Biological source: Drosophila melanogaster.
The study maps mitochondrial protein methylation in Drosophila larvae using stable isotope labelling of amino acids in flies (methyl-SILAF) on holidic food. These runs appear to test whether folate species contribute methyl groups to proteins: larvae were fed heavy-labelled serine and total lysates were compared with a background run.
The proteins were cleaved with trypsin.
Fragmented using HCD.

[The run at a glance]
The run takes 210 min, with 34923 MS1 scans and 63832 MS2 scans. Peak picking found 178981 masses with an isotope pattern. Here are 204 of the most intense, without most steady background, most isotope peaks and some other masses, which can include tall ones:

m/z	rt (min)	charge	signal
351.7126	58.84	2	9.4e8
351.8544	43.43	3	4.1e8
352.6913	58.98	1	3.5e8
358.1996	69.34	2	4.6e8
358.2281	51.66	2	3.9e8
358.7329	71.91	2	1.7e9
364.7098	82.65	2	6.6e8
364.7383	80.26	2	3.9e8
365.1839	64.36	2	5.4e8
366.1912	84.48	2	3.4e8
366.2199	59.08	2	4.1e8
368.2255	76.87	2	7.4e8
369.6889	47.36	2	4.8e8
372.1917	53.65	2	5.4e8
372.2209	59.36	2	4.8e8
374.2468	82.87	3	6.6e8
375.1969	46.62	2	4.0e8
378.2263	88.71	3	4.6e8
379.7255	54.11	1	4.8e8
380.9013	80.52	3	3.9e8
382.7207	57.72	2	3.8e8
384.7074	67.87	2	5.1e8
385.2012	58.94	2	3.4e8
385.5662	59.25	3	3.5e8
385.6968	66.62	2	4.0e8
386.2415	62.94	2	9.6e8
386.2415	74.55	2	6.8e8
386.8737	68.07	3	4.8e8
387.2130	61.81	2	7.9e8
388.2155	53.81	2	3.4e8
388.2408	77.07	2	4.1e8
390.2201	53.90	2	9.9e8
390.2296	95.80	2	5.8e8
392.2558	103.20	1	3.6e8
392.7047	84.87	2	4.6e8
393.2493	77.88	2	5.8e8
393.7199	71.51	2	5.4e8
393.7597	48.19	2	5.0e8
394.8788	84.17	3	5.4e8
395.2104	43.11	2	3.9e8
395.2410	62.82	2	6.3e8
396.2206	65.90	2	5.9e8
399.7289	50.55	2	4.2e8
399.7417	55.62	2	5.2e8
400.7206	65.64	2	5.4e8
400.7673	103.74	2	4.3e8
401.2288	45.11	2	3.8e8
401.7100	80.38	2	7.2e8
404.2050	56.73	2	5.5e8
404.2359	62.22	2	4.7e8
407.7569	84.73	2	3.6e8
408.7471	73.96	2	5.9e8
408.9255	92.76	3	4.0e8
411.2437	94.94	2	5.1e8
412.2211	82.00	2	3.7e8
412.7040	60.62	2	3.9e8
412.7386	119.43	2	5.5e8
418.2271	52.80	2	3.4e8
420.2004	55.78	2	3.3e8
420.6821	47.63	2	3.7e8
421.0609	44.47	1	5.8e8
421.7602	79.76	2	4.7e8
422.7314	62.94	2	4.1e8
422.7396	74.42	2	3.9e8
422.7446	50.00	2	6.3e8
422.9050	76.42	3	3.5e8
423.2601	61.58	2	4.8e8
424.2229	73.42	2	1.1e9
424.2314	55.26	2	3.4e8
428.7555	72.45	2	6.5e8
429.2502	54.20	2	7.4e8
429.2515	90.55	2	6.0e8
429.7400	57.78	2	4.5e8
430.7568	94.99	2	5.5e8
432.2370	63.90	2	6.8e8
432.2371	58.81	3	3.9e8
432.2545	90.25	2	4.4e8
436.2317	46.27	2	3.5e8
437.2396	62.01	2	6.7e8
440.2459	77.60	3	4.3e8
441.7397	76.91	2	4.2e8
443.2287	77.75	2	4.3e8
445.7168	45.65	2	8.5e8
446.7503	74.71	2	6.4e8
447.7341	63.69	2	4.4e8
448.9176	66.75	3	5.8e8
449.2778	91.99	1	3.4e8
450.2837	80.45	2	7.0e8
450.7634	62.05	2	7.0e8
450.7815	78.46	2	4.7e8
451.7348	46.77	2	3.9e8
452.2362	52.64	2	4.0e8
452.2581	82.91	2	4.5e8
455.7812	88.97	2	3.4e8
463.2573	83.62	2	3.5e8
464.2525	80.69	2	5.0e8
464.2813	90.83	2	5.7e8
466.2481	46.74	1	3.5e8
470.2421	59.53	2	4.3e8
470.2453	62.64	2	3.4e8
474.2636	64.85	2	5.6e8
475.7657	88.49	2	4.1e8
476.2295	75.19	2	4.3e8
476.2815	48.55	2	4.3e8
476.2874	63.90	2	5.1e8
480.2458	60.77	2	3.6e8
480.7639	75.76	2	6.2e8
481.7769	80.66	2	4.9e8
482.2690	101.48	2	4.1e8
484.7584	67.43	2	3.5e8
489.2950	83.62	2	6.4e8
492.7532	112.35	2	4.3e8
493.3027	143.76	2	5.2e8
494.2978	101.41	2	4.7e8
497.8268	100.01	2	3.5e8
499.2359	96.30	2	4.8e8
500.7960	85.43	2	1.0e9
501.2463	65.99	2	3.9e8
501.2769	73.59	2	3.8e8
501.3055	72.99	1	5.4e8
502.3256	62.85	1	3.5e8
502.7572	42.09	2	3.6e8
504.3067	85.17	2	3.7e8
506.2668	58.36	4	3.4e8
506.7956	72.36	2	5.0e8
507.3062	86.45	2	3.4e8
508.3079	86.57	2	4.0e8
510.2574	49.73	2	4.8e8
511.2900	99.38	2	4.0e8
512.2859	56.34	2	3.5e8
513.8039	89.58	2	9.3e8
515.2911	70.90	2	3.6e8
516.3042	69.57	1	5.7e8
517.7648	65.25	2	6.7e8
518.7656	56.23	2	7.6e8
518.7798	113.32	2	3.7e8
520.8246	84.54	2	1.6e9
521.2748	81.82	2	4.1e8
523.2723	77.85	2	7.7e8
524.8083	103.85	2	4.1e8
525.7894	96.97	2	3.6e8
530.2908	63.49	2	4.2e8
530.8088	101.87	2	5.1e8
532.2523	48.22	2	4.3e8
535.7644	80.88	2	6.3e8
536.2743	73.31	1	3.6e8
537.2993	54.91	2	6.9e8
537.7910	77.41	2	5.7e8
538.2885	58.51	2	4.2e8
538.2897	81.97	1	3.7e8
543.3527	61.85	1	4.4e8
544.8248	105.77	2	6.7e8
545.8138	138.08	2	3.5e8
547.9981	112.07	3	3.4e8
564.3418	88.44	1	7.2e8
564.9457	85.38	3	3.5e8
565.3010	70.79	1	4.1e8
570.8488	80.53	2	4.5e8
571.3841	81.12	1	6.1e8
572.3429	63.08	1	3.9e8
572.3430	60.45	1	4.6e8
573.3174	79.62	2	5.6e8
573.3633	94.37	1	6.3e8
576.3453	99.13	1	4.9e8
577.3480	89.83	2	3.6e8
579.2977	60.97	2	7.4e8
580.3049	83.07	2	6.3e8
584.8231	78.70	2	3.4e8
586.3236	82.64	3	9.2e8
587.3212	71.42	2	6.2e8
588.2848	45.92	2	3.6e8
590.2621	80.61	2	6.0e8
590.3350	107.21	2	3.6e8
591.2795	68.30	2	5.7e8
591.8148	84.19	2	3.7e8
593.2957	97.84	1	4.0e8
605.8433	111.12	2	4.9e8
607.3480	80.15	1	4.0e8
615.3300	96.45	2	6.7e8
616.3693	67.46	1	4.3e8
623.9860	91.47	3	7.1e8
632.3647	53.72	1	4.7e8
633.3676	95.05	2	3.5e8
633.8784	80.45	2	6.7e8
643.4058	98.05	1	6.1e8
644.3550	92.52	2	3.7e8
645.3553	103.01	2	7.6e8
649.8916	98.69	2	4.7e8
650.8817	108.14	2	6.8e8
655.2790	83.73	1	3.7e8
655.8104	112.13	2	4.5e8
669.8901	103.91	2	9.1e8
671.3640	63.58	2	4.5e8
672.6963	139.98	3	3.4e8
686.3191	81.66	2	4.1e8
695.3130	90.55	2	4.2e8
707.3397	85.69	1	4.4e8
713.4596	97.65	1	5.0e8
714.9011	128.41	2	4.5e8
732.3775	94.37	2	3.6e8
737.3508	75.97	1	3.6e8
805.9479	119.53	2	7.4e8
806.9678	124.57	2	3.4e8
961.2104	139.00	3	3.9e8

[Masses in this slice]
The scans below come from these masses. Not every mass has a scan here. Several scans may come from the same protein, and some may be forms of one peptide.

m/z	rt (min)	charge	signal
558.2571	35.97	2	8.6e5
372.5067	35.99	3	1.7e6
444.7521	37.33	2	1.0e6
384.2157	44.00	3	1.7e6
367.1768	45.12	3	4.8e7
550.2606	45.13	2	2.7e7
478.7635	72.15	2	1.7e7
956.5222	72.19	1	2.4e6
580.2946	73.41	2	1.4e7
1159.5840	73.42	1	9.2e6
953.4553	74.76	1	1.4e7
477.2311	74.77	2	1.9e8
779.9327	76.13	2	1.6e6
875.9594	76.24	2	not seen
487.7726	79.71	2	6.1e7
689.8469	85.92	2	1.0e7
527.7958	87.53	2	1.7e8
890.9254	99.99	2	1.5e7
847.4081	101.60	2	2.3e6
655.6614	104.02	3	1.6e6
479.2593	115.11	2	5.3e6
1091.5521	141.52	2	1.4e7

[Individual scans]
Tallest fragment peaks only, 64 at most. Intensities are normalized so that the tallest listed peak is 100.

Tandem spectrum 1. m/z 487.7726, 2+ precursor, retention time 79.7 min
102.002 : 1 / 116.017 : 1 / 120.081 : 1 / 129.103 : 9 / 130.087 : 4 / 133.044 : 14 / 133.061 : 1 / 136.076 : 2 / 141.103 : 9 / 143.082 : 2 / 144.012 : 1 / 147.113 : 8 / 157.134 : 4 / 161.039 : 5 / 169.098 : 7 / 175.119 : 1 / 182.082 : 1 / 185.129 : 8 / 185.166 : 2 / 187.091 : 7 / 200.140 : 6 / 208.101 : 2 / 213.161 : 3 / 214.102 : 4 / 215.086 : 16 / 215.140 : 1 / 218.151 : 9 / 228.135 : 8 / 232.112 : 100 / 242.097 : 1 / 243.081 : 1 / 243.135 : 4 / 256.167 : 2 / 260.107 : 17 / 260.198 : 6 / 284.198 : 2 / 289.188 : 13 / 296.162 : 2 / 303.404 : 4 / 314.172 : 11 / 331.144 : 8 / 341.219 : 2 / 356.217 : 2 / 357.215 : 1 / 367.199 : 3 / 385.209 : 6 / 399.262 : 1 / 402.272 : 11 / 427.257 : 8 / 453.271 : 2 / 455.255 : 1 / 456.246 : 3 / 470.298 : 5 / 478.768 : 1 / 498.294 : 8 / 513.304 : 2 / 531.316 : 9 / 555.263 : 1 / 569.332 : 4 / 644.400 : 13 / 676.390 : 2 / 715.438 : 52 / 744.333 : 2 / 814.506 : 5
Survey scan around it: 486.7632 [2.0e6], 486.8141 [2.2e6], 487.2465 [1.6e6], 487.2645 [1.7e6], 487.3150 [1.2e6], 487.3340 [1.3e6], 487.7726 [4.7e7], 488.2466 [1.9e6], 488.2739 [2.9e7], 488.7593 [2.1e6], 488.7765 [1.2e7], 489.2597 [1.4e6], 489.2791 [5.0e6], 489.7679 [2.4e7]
Interpreted peaks: 147.113 -> y1 | 218.151 -> y2 | 289.188 -> y3 | 402.272 -> y4 | 531.316 -> y5 | 644.400 -> y6 | 715.438 -> y7 | 814.506 -> y8 | 260.107 -> b2 | 331.144 -> b3 | 129.103 -> y1-18 | 130.087 -> y1-17 | 200.140 -> y2-18 | 513.304 -> y5-18 | 242.097 -> b2-18 | 555.263 -> b5-18 | 133.044 -> a1 | 232.112 -> a2 | 478.768 -> parent-18^2 | 143.082 -> AA internal | 157.134 -> AL-28 internal | 185.129 -> AL internal | 215.140 -> LE-28 internal | 243.135 -> LE internal | 256.167 -> LAA internal | 284.198 -> VAL internal | 296.162 -> ALE-18 internal | 314.172 -> ALE internal | 356.217 -> LEL internal | 385.209 -> ELAA internal | 427.257 -> ALEL internal
Interpretation: C[Carbamidomethyl]VALELAAK
Reliability: confident
Other contenders: -

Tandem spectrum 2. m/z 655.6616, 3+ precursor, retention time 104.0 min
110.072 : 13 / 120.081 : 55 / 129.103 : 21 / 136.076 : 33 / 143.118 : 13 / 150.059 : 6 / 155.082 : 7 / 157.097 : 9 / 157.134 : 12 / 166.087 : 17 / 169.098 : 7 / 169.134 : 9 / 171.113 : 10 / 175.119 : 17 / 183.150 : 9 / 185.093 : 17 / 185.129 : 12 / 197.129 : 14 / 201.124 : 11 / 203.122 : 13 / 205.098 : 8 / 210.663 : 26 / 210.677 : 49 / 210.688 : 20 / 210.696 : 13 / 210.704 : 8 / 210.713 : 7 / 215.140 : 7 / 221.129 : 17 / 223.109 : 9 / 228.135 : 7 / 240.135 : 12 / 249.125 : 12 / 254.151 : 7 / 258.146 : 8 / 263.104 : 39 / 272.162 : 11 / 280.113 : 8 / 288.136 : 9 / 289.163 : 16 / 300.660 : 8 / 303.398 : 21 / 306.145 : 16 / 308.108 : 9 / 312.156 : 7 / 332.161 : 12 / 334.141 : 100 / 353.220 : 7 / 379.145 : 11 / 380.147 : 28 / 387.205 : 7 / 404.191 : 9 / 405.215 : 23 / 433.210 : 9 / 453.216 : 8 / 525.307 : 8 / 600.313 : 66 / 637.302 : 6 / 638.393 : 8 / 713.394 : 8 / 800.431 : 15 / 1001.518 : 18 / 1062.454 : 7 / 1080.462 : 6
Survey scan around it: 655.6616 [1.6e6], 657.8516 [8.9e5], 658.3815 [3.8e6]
Interpreted peaks: 175.119 -> y1 | 289.163 -> y3 | 404.191 -> y4 | 600.313 -> y6 | 300.660 -> y6^2 | 713.394 -> y7 | 800.431 -> y8 | 185.129 -> b2 | 272.162 -> b3 | 254.151 -> b3-18 | 157.134 -> a2 | 240.135 -> TGV-18 internal | 258.146 -> TGV internal | 288.136 -> ASF-18 internal | 306.145 -> ASF internal | 312.156 -> PVD internal | 120.081 -> imm. F
Interpretation: LASDEASFSTGVSLPVDGGR
Reliability: fairly confident
Other contenders: -

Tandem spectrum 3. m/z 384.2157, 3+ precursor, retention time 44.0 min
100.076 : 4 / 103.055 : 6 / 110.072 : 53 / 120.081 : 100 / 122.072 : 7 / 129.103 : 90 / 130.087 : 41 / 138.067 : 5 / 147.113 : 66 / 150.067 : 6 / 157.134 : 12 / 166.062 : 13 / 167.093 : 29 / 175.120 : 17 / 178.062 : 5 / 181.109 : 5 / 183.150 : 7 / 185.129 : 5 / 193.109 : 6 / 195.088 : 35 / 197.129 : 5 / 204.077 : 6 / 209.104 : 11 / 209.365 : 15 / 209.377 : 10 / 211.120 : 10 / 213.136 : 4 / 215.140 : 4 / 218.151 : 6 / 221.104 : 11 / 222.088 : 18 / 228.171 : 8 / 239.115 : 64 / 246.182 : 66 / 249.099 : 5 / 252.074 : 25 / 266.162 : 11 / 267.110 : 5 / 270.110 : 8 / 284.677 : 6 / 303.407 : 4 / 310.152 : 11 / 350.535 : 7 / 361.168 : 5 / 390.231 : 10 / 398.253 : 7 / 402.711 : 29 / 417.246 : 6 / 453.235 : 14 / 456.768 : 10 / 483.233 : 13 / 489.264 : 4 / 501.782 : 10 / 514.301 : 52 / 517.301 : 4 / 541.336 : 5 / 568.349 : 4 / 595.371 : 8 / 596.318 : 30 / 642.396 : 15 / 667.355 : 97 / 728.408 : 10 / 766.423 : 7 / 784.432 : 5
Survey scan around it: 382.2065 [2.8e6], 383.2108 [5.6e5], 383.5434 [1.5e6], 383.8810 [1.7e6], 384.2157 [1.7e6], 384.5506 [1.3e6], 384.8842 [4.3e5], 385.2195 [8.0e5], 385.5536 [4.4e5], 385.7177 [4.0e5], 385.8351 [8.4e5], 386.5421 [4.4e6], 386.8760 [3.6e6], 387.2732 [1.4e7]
Interpreted peaks: 147.113 -> y1 | 246.182 -> y2 | 181.109 -> y3^2 | 728.408 -> y7 | 456.768 -> y9^2 | 350.535 -> y10^3 | 239.115 -> b2 | 310.152 -> b3 | 453.235 -> b9^2 | 129.103 -> y1-18 | 130.087 -> y1-17 | 228.171 -> y2-18 | 221.104 -> b2-18 | 211.120 -> a2 | 270.110 -> PGD internal | 398.253 -> ALGR internal | 110.072 -> imm. H
Interpretation: THALGRPGDVK
Reliability: confident
Other contenders: -

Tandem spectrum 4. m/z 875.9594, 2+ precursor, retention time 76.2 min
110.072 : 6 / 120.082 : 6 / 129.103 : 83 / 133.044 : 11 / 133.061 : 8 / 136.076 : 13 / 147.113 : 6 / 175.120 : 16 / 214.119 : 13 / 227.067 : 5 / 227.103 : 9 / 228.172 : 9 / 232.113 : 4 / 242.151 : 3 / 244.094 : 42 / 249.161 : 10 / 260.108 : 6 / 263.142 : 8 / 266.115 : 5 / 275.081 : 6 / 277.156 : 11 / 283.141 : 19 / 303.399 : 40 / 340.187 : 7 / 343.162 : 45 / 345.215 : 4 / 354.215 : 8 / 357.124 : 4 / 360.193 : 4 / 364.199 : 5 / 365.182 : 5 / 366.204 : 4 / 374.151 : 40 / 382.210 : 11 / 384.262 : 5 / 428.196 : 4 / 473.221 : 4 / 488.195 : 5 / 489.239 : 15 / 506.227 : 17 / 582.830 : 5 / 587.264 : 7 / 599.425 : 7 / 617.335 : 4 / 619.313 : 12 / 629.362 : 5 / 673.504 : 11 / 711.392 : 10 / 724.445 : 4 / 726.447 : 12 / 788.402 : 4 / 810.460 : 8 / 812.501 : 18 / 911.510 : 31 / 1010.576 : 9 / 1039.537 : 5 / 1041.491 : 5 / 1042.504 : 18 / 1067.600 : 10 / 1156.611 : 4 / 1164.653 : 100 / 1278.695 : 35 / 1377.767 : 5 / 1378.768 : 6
Interpreted peaks: 175.120 -> y1 | 711.392 -> y6 | 810.460 -> y7 | 911.510 -> y8 | 1010.576 -> y9 | 1067.600 -> y10 | 1164.653 -> y11 | 582.830 -> y11^2 | 1278.695 -> y12 | 1377.767 -> y13 | 214.119 -> b2 | 374.151 -> b3 | 473.221 -> b4 | 587.264 -> b5 | 357.124 -> b3-17 | 488.195 -> NC[Carbamidomethyl]VN internal | 110.072 -> imm. H | 133.044 -> imm. C(cam) | 1378.768 -> y13 13C
Interpretation: VNC[Carbamidomethyl]VNPGVTVTNLHAR
Reliability: confident
Other contenders: -

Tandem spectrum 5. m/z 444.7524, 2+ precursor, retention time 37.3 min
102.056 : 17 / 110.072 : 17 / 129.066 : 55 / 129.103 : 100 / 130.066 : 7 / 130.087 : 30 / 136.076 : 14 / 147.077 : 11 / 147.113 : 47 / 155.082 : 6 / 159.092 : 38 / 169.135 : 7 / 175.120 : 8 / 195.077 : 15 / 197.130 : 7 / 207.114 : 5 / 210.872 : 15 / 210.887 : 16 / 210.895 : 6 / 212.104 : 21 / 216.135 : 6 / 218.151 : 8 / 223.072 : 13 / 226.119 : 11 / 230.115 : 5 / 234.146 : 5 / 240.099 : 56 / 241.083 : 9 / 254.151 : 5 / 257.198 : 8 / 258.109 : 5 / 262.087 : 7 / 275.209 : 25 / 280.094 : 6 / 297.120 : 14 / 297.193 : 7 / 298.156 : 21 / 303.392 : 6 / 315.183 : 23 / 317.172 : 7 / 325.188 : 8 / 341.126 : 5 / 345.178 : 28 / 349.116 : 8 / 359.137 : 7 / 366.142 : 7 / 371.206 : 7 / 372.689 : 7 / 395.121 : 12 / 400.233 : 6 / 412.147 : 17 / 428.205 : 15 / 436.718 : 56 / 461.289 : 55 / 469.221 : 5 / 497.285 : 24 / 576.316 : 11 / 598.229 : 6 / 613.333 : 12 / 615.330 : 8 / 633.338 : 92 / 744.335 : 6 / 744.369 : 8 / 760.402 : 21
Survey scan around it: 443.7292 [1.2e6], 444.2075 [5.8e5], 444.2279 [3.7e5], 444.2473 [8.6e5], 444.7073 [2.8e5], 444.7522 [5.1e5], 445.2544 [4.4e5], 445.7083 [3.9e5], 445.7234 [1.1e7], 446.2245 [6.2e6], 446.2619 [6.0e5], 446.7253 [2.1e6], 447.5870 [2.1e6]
Interpreted peaks: 147.113 -> y1 | 234.146 -> y2 | 371.206 -> y3 | 613.333 -> y5 | 760.402 -> y6 | 129.103 -> y1-18 | 130.087 -> y1-17 | 216.135 -> y2-18 | 102.056 -> imm. E | 110.072 -> imm. H
Interpretation: KFLEHSK
Reliability: fairly confident
Other contenders: -

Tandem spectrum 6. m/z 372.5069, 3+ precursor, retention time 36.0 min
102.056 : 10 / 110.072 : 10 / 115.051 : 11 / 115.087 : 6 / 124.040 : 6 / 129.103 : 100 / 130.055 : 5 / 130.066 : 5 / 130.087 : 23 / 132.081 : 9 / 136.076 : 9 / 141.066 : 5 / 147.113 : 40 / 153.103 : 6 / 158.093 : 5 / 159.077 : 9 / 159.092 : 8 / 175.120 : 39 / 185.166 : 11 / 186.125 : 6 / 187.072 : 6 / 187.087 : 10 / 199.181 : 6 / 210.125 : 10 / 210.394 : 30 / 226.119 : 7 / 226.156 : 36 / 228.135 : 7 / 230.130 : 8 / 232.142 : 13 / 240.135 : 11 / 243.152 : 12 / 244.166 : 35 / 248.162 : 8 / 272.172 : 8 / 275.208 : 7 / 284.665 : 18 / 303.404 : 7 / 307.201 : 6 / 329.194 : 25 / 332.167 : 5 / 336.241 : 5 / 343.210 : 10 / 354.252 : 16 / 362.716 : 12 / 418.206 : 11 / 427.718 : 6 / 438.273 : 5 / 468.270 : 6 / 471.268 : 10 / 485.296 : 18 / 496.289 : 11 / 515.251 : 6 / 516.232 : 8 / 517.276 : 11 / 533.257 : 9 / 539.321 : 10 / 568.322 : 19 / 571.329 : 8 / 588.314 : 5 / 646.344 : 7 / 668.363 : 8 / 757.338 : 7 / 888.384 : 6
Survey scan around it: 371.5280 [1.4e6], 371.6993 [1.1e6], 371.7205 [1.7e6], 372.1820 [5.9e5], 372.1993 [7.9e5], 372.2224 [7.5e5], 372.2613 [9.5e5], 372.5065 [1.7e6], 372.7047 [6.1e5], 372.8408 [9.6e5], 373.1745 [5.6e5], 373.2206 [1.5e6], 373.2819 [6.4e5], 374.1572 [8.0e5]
Interpreted peaks: 147.113 -> y1 | 275.208 -> y2 | 438.273 -> y3 | 539.321 -> y4 | 668.363 -> y5 | 427.718 -> y7^2 | 115.051 -> b2 | 129.103 -> y1-18 | 130.087 -> y1-17 | 102.056 -> imm. E | 136.076 -> imm. Y
Interpretation: GGM[Oxidation]DAETYKK
Reliability: fairly confident
Other contenders: -

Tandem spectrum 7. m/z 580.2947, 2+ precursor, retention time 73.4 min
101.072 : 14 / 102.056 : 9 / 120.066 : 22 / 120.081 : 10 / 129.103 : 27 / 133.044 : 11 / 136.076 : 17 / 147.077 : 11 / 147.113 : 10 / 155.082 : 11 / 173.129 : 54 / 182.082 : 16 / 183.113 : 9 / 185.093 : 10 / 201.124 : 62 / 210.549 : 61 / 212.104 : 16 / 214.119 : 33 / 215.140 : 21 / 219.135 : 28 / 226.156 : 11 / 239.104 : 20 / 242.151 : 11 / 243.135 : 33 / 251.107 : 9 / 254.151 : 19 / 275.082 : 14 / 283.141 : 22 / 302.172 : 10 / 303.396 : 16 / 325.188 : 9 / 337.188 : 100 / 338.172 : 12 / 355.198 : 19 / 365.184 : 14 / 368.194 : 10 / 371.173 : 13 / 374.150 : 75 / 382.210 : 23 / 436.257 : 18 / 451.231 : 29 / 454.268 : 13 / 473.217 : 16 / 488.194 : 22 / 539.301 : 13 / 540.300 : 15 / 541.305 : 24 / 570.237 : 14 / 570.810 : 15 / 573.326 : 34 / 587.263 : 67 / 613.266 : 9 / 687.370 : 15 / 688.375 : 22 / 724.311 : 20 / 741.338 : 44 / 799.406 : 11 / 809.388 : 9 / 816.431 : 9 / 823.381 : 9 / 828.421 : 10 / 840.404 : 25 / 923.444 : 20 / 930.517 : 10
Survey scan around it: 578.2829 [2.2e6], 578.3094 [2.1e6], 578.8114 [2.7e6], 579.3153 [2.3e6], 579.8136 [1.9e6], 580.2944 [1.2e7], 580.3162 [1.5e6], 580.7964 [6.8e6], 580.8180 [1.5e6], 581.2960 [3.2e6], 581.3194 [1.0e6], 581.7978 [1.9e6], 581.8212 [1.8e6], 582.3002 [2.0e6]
Relative to scan 4, this peptide measures about 591.33 Da lighter. Recurring here: that scan's b2, b3, b4 and b5. Moved by the same mass: that scan's y6 to 120.066 (y1 here), y7 to 219.135 (y2 here), y11 to 573.326 (y6 here), y12 to 687.370 (y7 here).
Interpreted peaks: 120.066 -> y1 | 219.135 -> y2 | 573.326 -> y6 | 687.370 -> y7 | 214.119 -> b2 | 374.150 -> b3 | 473.217 -> b4 | 587.263 -> b5 | 741.338 -> b7 | 840.404 -> b8 | 102.056 -> y1-18 | 201.124 -> y2-18 | 302.172 -> y3-18 | 570.237 -> b5-17 | 724.311 -> b7-17 | 823.381 -> b8-17 | 923.444 -> b9-18 | 254.151 -> PGV internal | 355.198 -> PGVT internal | 368.194 -> VNPG internal | 454.268 -> PGVTV internal | 488.194 -> NC[Carbamidomethyl]VN internal | 133.044 -> imm. C(cam)
Interpretation: VNC[Carbamidomethyl]VNPGVTVT
Reliability: confident
Other contenders: -

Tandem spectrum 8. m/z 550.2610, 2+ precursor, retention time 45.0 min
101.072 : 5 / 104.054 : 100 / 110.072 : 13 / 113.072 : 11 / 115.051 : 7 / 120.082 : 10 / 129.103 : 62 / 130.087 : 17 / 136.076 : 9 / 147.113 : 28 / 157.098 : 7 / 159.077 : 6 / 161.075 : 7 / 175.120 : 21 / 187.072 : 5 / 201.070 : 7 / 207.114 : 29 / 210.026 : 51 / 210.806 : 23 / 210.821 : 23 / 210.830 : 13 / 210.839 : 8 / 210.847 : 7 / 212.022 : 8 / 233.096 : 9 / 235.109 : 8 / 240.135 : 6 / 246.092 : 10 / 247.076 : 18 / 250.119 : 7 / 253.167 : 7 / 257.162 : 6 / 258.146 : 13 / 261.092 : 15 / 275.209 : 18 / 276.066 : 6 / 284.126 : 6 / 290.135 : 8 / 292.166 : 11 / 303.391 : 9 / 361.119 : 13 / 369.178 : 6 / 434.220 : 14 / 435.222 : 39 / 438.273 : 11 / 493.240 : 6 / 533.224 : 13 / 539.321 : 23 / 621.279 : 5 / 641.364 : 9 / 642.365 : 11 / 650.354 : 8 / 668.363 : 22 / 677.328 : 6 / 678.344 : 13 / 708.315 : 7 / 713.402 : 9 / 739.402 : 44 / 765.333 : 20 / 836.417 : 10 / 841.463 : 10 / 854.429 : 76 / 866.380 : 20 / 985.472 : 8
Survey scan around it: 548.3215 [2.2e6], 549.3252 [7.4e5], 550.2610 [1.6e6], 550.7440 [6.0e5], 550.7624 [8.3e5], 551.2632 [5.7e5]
Relative to scan 6, this peptide measures about 15.99 Da lighter. Shared peaks include that scan's b2, y1, y2, y3, y4 and y5.
Interpreted peaks: 147.113 -> y1 | 275.209 -> y2 | 438.273 -> y3 | 539.321 -> y4 | 668.363 -> y5 | 739.402 -> y6 | 854.429 -> y7 | 985.472 -> y8 | 493.240 -> y8^2 | 115.051 -> b2 | 246.092 -> b3 | 361.119 -> b4 | 129.103 -> y1-18 | 130.087 -> y1-17 | 650.354 -> y5-18 | 836.417 -> y7-18 | 104.054 -> imm. M | 136.076 -> imm. Y
Interpretation: GGMDAETYKK
Reliability: confident
Other contenders: -

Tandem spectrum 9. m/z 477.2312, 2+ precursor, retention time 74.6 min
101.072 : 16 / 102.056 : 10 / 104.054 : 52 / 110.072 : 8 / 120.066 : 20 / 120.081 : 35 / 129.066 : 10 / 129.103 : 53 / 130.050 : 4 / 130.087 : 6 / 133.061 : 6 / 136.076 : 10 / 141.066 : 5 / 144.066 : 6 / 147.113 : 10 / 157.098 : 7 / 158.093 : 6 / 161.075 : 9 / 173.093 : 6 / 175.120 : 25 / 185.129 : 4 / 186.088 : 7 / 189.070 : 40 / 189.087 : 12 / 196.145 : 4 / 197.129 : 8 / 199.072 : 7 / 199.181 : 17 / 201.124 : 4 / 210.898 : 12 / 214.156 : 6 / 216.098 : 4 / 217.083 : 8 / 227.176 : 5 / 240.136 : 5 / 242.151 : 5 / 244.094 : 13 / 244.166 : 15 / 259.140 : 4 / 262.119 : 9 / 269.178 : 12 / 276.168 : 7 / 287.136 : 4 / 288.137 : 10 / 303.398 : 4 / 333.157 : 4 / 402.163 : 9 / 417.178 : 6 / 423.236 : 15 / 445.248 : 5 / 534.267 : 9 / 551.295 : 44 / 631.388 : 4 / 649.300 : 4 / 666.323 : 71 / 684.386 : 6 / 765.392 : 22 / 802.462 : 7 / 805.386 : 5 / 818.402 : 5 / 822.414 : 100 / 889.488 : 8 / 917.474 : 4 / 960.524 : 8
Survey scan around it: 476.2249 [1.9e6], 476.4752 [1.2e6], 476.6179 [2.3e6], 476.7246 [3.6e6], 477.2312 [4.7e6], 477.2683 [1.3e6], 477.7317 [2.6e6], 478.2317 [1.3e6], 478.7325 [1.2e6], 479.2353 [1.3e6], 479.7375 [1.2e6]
Interpreted peaks: 175.120 -> y1 | 276.168 -> y2 | 423.236 -> y3 | 551.295 -> y4 | 666.323 -> y5 | 765.392 -> y6 | 822.414 -> y7 | 189.070 -> b2 | 288.137 -> b3 | 158.093 -> y1-17 | 259.140 -> y2-17 | 534.267 -> y4-17 | 649.300 -> y5-17 | 805.386 -> y7-17 | 161.075 -> a2 | 129.103 -> GV-28 internal | 157.098 -> GV internal | 216.098 -> DQ-28 internal | 244.094 -> DQ internal | 101.072 -> imm. Q | 104.054 -> imm. M | 120.081 -> imm. F
Interpretation: MGVDQFTR
Reliability: confident
Other contenders: -

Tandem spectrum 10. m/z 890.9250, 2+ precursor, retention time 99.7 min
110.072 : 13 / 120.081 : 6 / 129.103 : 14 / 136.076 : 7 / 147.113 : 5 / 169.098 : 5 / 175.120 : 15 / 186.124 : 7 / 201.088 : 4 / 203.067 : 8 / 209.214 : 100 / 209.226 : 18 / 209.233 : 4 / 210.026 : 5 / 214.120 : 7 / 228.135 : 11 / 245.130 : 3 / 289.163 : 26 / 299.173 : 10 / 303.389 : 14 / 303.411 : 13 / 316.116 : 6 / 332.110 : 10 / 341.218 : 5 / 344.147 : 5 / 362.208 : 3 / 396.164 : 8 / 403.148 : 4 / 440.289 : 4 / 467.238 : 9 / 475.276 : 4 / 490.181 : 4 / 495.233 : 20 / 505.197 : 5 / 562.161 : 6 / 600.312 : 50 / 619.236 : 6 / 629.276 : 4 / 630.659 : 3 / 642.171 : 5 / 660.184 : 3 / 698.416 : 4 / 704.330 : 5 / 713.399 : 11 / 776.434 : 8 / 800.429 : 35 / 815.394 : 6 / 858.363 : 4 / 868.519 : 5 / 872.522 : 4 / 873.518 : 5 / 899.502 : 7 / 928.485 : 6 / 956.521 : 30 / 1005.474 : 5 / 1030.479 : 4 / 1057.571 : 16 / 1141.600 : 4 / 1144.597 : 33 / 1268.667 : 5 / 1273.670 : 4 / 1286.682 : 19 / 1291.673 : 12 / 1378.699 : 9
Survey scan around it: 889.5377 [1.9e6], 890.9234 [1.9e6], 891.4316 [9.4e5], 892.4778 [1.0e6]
Compared with scan 2, the neutral mass is about 184.13 Da lighter. Shared peaks include that scan's y1, y3, y6, y7 and y8.
Interpreted peaks: 175.120 -> y1 | 289.163 -> y3 | 600.312 -> y6 | 713.399 -> y7 | 800.429 -> y8 | 899.502 -> y9 | 956.521 -> y10 | 1057.571 -> y11 | 1144.597 -> y12 | 1291.673 -> y13 | 1378.699 -> y14 | 203.067 -> b2 | 332.110 -> b3 | 403.148 -> b4 | 490.181 -> b5 | 1273.670 -> y13-18 | 619.236 -> b6-18 | 201.088 -> EA internal | 316.116 -> DEA internal | 120.081 -> imm. F
Interpretation: SDEASFSTGVSLPVDGGR
Reliability: confident
Other contenders: -

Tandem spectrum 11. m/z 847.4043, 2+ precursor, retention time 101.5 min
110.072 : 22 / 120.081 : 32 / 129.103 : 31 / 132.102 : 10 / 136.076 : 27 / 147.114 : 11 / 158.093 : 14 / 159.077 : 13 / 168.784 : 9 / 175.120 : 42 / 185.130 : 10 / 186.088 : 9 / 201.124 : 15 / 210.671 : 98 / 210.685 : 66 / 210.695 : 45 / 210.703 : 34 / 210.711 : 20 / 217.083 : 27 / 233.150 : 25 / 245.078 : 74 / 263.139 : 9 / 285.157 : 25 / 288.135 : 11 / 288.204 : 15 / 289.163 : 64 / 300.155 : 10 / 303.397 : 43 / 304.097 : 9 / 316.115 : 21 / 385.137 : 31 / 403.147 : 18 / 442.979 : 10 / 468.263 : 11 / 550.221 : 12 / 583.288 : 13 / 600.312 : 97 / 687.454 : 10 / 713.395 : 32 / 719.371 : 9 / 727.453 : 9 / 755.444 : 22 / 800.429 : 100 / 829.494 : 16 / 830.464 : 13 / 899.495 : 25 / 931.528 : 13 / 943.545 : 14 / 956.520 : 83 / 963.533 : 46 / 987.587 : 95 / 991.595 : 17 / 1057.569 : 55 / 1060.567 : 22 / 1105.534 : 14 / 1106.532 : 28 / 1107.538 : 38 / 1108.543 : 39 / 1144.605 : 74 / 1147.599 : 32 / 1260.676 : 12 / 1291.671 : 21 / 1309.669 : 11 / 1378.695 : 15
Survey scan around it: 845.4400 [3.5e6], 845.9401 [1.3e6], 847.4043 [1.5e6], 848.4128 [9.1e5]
Against scan 10, the neutral mass is about 87.04 Da lighter. Shared peaks include scan 10's y7, y8, y9, y10, y11, y12, y13 and y14. Moved by the same mass: that scan's b4 to 316.115 (b3 here), b5 to 403.147 (b4 here).
Interpreted peaks: 175.120 -> y1 | 289.163 -> y3 | 600.312 -> y6 | 713.395 -> y7 | 800.429 -> y8 | 899.495 -> y9 | 956.520 -> y10 | 1057.569 -> y11 | 1144.605 -> y12 | 1291.671 -> y13 | 1378.695 -> y14 | 245.078 -> b2 | 316.115 -> b3 | 403.147 -> b4 | 550.221 -> b5 | 158.093 -> y1-17 | 583.288 -> y6-17 | 385.137 -> b4-18 | 217.083 -> a2 | 159.077 -> AS internal | 201.124 -> SL internal | 120.081 -> imm. F
Interpretation: DEASFSTGVSLPVDGGR
Reliability: confident
Other contenders: -

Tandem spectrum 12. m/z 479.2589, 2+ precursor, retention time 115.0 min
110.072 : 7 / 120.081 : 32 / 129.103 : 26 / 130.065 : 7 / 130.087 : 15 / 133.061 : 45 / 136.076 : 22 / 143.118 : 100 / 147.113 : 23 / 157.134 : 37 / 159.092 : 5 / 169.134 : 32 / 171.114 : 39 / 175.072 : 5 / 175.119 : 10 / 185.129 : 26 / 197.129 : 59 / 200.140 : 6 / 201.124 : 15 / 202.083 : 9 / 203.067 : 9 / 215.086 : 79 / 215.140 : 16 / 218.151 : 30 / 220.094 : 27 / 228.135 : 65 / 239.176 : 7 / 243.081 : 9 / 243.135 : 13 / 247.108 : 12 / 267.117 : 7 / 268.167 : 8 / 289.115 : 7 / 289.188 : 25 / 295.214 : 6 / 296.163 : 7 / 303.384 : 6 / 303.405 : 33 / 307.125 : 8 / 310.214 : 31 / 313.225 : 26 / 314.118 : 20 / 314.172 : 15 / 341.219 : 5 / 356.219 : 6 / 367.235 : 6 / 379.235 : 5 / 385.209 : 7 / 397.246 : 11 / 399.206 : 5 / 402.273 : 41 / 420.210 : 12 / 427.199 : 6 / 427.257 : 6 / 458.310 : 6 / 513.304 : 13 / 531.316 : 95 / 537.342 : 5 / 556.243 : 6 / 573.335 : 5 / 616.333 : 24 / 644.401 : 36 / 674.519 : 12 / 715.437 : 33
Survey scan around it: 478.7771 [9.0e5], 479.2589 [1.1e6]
Compared with scan 1, the neutral mass is about 17.03 Da lighter. Shared peaks include scan 1's y1, y2, y3, y4, y5, y6 and y7. Shifted by that mass: that scan's b2 to 243.081, b3 to 314.118.
Interpreted peaks: 147.113 -> y1 | 218.151 -> y2 | 289.188 -> y3 | 402.273 -> y4 | 531.316 -> y5 | 644.401 -> y6 | 715.437 -> y7 | 243.081 -> b2 | 314.118 -> b3 | 427.199 -> b4 | 556.243 -> b5 | 129.103 -> y1-18 | 130.087 -> y1-17 | 200.140 -> y2-18 | 201.124 -> y2-17 | 513.304 -> y5-18 | 215.086 -> a2 | 399.206 -> a4 | 296.163 -> ALE-18 internal | 314.172 -> ALE internal | 356.219 -> LEL internal | 385.209 -> ELAA internal | 427.257 -> ALEL internal
Interpretation: C[Pyro-carbamidomethyl]VALELAAK
Reliability: leaning
Other contenders: -

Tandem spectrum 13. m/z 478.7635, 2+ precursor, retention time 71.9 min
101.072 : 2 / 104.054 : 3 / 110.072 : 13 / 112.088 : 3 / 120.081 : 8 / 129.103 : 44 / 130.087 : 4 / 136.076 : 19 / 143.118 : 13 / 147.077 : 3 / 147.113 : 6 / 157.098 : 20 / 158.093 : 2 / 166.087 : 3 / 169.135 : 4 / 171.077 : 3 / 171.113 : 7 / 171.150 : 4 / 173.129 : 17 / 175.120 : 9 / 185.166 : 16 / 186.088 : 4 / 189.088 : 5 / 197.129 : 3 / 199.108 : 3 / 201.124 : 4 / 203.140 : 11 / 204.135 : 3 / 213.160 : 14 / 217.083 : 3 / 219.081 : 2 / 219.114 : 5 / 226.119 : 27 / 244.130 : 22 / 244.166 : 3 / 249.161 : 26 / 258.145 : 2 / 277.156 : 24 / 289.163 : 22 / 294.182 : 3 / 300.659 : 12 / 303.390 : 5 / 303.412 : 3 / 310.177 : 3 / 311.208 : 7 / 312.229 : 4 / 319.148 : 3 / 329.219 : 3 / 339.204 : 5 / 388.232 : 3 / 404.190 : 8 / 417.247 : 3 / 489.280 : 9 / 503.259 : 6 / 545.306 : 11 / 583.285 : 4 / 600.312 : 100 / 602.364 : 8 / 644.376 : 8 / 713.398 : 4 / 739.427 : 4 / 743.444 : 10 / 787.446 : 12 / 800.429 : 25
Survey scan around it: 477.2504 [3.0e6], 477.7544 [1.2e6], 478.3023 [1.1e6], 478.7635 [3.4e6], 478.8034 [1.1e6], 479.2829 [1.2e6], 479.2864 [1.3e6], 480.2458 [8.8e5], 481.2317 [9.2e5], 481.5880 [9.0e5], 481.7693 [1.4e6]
Against scan 11, this peptide measures about 737.28 Da lighter. Shared peaks include scan 11's y1, y3, y6, y7 and y8.
Interpreted peaks: 175.120 -> y1 | 289.163 -> y3 | 404.190 -> y4 | 503.259 -> y5 | 600.312 -> y6 | 300.659 -> y6^2 | 713.398 -> y7 | 800.429 -> y8 | 157.098 -> b2 | 244.130 -> b3 | 158.093 -> y1-17 | 583.285 -> y6-17 | 226.119 -> b3-18 | 339.204 -> b4-18 | 129.103 -> a2 | 169.135 -> PV-28 internal | 173.129 -> SL-28 internal | 197.129 -> PV internal | 201.124 -> SL internal | 112.088 -> imm. R-17
Interpretation: GVSLPVDGGR
Reliability: confident
Other contenders: -

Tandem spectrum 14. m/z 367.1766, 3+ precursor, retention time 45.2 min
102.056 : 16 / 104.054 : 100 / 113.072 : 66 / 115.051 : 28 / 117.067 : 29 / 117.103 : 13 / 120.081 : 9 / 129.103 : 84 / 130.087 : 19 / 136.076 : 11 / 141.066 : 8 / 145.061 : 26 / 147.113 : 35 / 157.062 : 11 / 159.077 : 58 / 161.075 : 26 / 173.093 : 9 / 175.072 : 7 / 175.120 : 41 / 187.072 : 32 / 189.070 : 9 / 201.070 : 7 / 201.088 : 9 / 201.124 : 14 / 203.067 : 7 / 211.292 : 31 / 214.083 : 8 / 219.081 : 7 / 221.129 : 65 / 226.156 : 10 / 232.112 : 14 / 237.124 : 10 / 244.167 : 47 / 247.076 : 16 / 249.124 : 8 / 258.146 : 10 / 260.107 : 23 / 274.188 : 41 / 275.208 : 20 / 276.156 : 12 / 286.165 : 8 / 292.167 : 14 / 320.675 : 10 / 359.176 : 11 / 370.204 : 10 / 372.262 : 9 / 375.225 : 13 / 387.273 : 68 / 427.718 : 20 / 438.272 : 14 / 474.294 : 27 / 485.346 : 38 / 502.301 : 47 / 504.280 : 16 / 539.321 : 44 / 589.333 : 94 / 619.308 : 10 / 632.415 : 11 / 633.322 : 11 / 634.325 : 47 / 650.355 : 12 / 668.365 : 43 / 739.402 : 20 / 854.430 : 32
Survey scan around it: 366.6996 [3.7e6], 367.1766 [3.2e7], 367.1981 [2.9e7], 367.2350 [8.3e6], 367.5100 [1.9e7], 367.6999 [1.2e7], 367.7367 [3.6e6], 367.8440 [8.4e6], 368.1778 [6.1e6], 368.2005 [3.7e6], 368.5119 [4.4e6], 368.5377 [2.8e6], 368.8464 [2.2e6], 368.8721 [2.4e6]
The same neutral mass as scan 8, in a different charge state and at about the same time. Recurring here: scan 8's b2, y1, y2, y3, y4, y5, y6 and y7.
Interpreted peaks: 147.113 -> y1 | 275.208 -> y2 | 438.272 -> y3 | 539.321 -> y4 | 668.365 -> y5 | 739.402 -> y6 | 370.204 -> y6^2 | 854.430 -> y7 | 427.718 -> y7^2 | 115.051 -> b2 | 129.103 -> y1-18 | 130.087 -> y1-17 | 650.355 -> y5-18 | 102.056 -> imm. E | 104.054 -> imm. M | 136.076 -> imm. Y
Interpretation: GGMDAETYKK
Reliability: confident
Other contenders: -

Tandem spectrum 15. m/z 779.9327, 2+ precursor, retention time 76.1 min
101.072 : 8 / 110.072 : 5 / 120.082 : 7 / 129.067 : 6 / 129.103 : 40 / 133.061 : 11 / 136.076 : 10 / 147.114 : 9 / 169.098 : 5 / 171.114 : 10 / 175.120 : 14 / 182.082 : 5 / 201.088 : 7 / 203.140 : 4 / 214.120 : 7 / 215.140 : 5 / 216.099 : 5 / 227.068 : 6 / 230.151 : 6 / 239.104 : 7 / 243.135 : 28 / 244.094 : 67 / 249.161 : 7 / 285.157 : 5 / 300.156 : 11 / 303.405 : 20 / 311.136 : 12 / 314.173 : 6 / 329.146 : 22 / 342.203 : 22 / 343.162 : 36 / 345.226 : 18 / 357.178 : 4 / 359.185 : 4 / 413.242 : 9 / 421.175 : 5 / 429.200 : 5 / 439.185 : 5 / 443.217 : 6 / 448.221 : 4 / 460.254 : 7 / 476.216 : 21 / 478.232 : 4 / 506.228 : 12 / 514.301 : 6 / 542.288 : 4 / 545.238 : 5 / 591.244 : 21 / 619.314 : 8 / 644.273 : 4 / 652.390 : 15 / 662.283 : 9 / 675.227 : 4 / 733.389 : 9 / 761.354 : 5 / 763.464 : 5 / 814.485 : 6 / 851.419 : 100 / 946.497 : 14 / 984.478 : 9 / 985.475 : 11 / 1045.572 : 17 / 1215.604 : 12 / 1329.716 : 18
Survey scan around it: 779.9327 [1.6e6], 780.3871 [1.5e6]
Interpreted peaks: 175.120 -> y1 | 345.226 -> y3 | 460.254 -> y4 | 733.389 -> y7 | 946.497 -> y9 | 1045.572 -> y10 | 1329.716 -> y13 | 230.151 -> b2 | 514.301 -> b5
Interpretation: TKGNIVNVSSVN[Deamidated]GIR
Reliability: confident
Other contenders: -

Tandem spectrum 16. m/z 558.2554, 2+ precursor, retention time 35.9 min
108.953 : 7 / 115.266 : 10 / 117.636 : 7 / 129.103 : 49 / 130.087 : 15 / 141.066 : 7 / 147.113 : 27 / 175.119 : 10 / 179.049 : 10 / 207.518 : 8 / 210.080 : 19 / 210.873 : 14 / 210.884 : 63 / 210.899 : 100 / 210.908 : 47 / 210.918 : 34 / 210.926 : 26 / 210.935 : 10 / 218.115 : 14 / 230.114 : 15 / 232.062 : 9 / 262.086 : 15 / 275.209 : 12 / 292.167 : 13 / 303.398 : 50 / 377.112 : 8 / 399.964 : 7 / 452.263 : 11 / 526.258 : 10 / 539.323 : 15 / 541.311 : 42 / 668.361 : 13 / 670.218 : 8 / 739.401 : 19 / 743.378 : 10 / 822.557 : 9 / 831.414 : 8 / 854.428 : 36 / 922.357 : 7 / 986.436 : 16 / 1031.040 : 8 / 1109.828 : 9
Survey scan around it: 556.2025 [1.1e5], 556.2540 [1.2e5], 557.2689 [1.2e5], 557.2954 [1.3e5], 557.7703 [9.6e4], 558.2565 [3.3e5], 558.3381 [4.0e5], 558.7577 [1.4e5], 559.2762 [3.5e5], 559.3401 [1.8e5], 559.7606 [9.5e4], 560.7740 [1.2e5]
The same neutral mass as scan 6, in a different charge state and at about the same time. Recurring here: that scan's y1, y2, y4 and y5.
Interpreted peaks: 147.113 -> y1 | 275.209 -> y2 | 539.323 -> y4 | 668.361 -> y5 | 739.401 -> y6 | 854.428 -> y7 | 262.086 -> b3 | 377.112 -> b4 | 129.103 -> y1-18 | 130.087 -> y1-17 | 526.258 -> parent-64^2
Interpretation: GGM[Oxidation]DAETYKK
Reliability: confident
Other contenders: -

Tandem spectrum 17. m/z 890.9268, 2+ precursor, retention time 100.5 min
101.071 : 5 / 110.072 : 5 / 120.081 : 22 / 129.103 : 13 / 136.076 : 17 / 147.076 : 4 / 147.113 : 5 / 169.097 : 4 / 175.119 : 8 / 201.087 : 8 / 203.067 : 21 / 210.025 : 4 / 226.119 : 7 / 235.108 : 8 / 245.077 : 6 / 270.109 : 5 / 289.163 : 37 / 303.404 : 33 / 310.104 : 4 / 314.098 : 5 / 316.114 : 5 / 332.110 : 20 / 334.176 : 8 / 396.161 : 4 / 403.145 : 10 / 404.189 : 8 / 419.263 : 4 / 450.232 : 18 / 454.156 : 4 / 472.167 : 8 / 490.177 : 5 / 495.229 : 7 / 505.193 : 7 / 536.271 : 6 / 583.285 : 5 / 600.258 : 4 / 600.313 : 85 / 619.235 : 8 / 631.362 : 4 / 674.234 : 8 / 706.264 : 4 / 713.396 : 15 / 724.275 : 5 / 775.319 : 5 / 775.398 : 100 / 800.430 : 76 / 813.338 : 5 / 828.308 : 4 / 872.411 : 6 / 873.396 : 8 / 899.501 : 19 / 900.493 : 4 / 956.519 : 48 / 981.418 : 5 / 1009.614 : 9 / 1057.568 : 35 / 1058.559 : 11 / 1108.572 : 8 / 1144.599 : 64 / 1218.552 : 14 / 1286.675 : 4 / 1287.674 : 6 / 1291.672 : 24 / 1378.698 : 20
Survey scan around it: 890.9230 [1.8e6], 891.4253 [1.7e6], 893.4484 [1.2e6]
The same precursor as scan 10. Recurring here: that scan's y7, y8, y9, y10, y11, y12, y13 and y14.
Interpreted peaks: 175.119 -> y1 | 289.163 -> y3 | 404.189 -> y4 | 600.313 -> y6 | 713.396 -> y7 | 800.430 -> y8 | 899.501 -> y9 | 956.519 -> y10 | 1057.568 -> y11 | 1144.599 -> y12 | 1291.672 -> y13 | 1378.698 -> y14 | 203.067 -> b2 | 332.110 -> b3 | 403.145 -> b4 | 490.177 -> b5 | 724.275 -> b7 | 981.418 -> b10 | 583.285 -> y6-17 | 314.098 -> b3-18 | 472.167 -> b5-18 | 619.235 -> b6-18 | 706.264 -> b7-18 | 201.087 -> EA internal | 235.108 -> SF internal | 245.077 -> DE internal | 316.114 -> DEA internal | 120.081 -> imm. F
Interpretation: SDEASFSTGVSLPVDGGR
Reliability: confident
Other contenders: -

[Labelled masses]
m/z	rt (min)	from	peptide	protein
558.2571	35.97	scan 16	GGM[Oxidation]DAETYKK	RH24570p (Q8IGG7)
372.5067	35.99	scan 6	GGM[Oxidation]DAETYKK	RH24570p (Q8IGG7)
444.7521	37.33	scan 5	KFLEHSK	RH24570p (Q8IGG7)
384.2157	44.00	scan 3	THALGRPGDVK	RH24570p (Q8IGG7)
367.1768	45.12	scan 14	GGMDAETYKK	RH24570p (Q8IGG7)
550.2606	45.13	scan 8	GGMDAETYKK	RH24570p (Q8IGG7)
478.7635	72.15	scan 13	GVSLPVDGGR	RH24570p (Q8IGG7)
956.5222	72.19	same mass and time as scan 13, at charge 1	GVSLPVDGGR	RH24570p (Q8IGG7)
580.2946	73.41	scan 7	VNC[Carbamidomethyl]VNPGVTVT	RH24570p (Q8IGG7)
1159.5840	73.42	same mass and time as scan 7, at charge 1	VNC[Carbamidomethyl]VNPGVTVT	RH24570p (Q8IGG7)
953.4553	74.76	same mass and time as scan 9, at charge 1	MGVDQFTR	RH24570p (Q8IGG7)
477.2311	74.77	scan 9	MGVDQFTR	RH24570p (Q8IGG7)
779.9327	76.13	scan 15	TKGNIVNVSSVN[Deamidated]GIR	RH24570p (Q8IGG7)
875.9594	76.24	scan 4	VNC[Carbamidomethyl]VNPGVTVTNLHAR	RH24570p (Q8IGG7)
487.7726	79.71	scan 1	C[Carbamidomethyl]VALELAAK	RH24570p (Q8IGG7)
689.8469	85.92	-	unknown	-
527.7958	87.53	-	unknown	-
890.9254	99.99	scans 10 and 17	SDEASFSTGVSLPVDGGR	RH24570p (Q8IGG7)
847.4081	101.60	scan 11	DEASFSTGVSLPVDGGR	RH24570p (Q8IGG7)
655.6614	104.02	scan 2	LASDEASFSTGVSLPVDGGR	RH24570p (Q8IGG7)
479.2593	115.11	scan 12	C[Pyro-carbamidomethyl]VALELAAK (uncertain)	RH24570p (Q8IGG7), if the peptide is right
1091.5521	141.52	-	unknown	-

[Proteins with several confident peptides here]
- Scans 1, 2, 3, 4, 5, 6, 7, 8, 9, 10, 11, 13, 14, 15, 16 and 17: 12 peptides of RH24570p (CG2907, Q8IGG7). These scans cover residues 145-159, 172-188, 192-223, 225-235 and 244-263 of its 269 residues. Scan 12 may belong here too.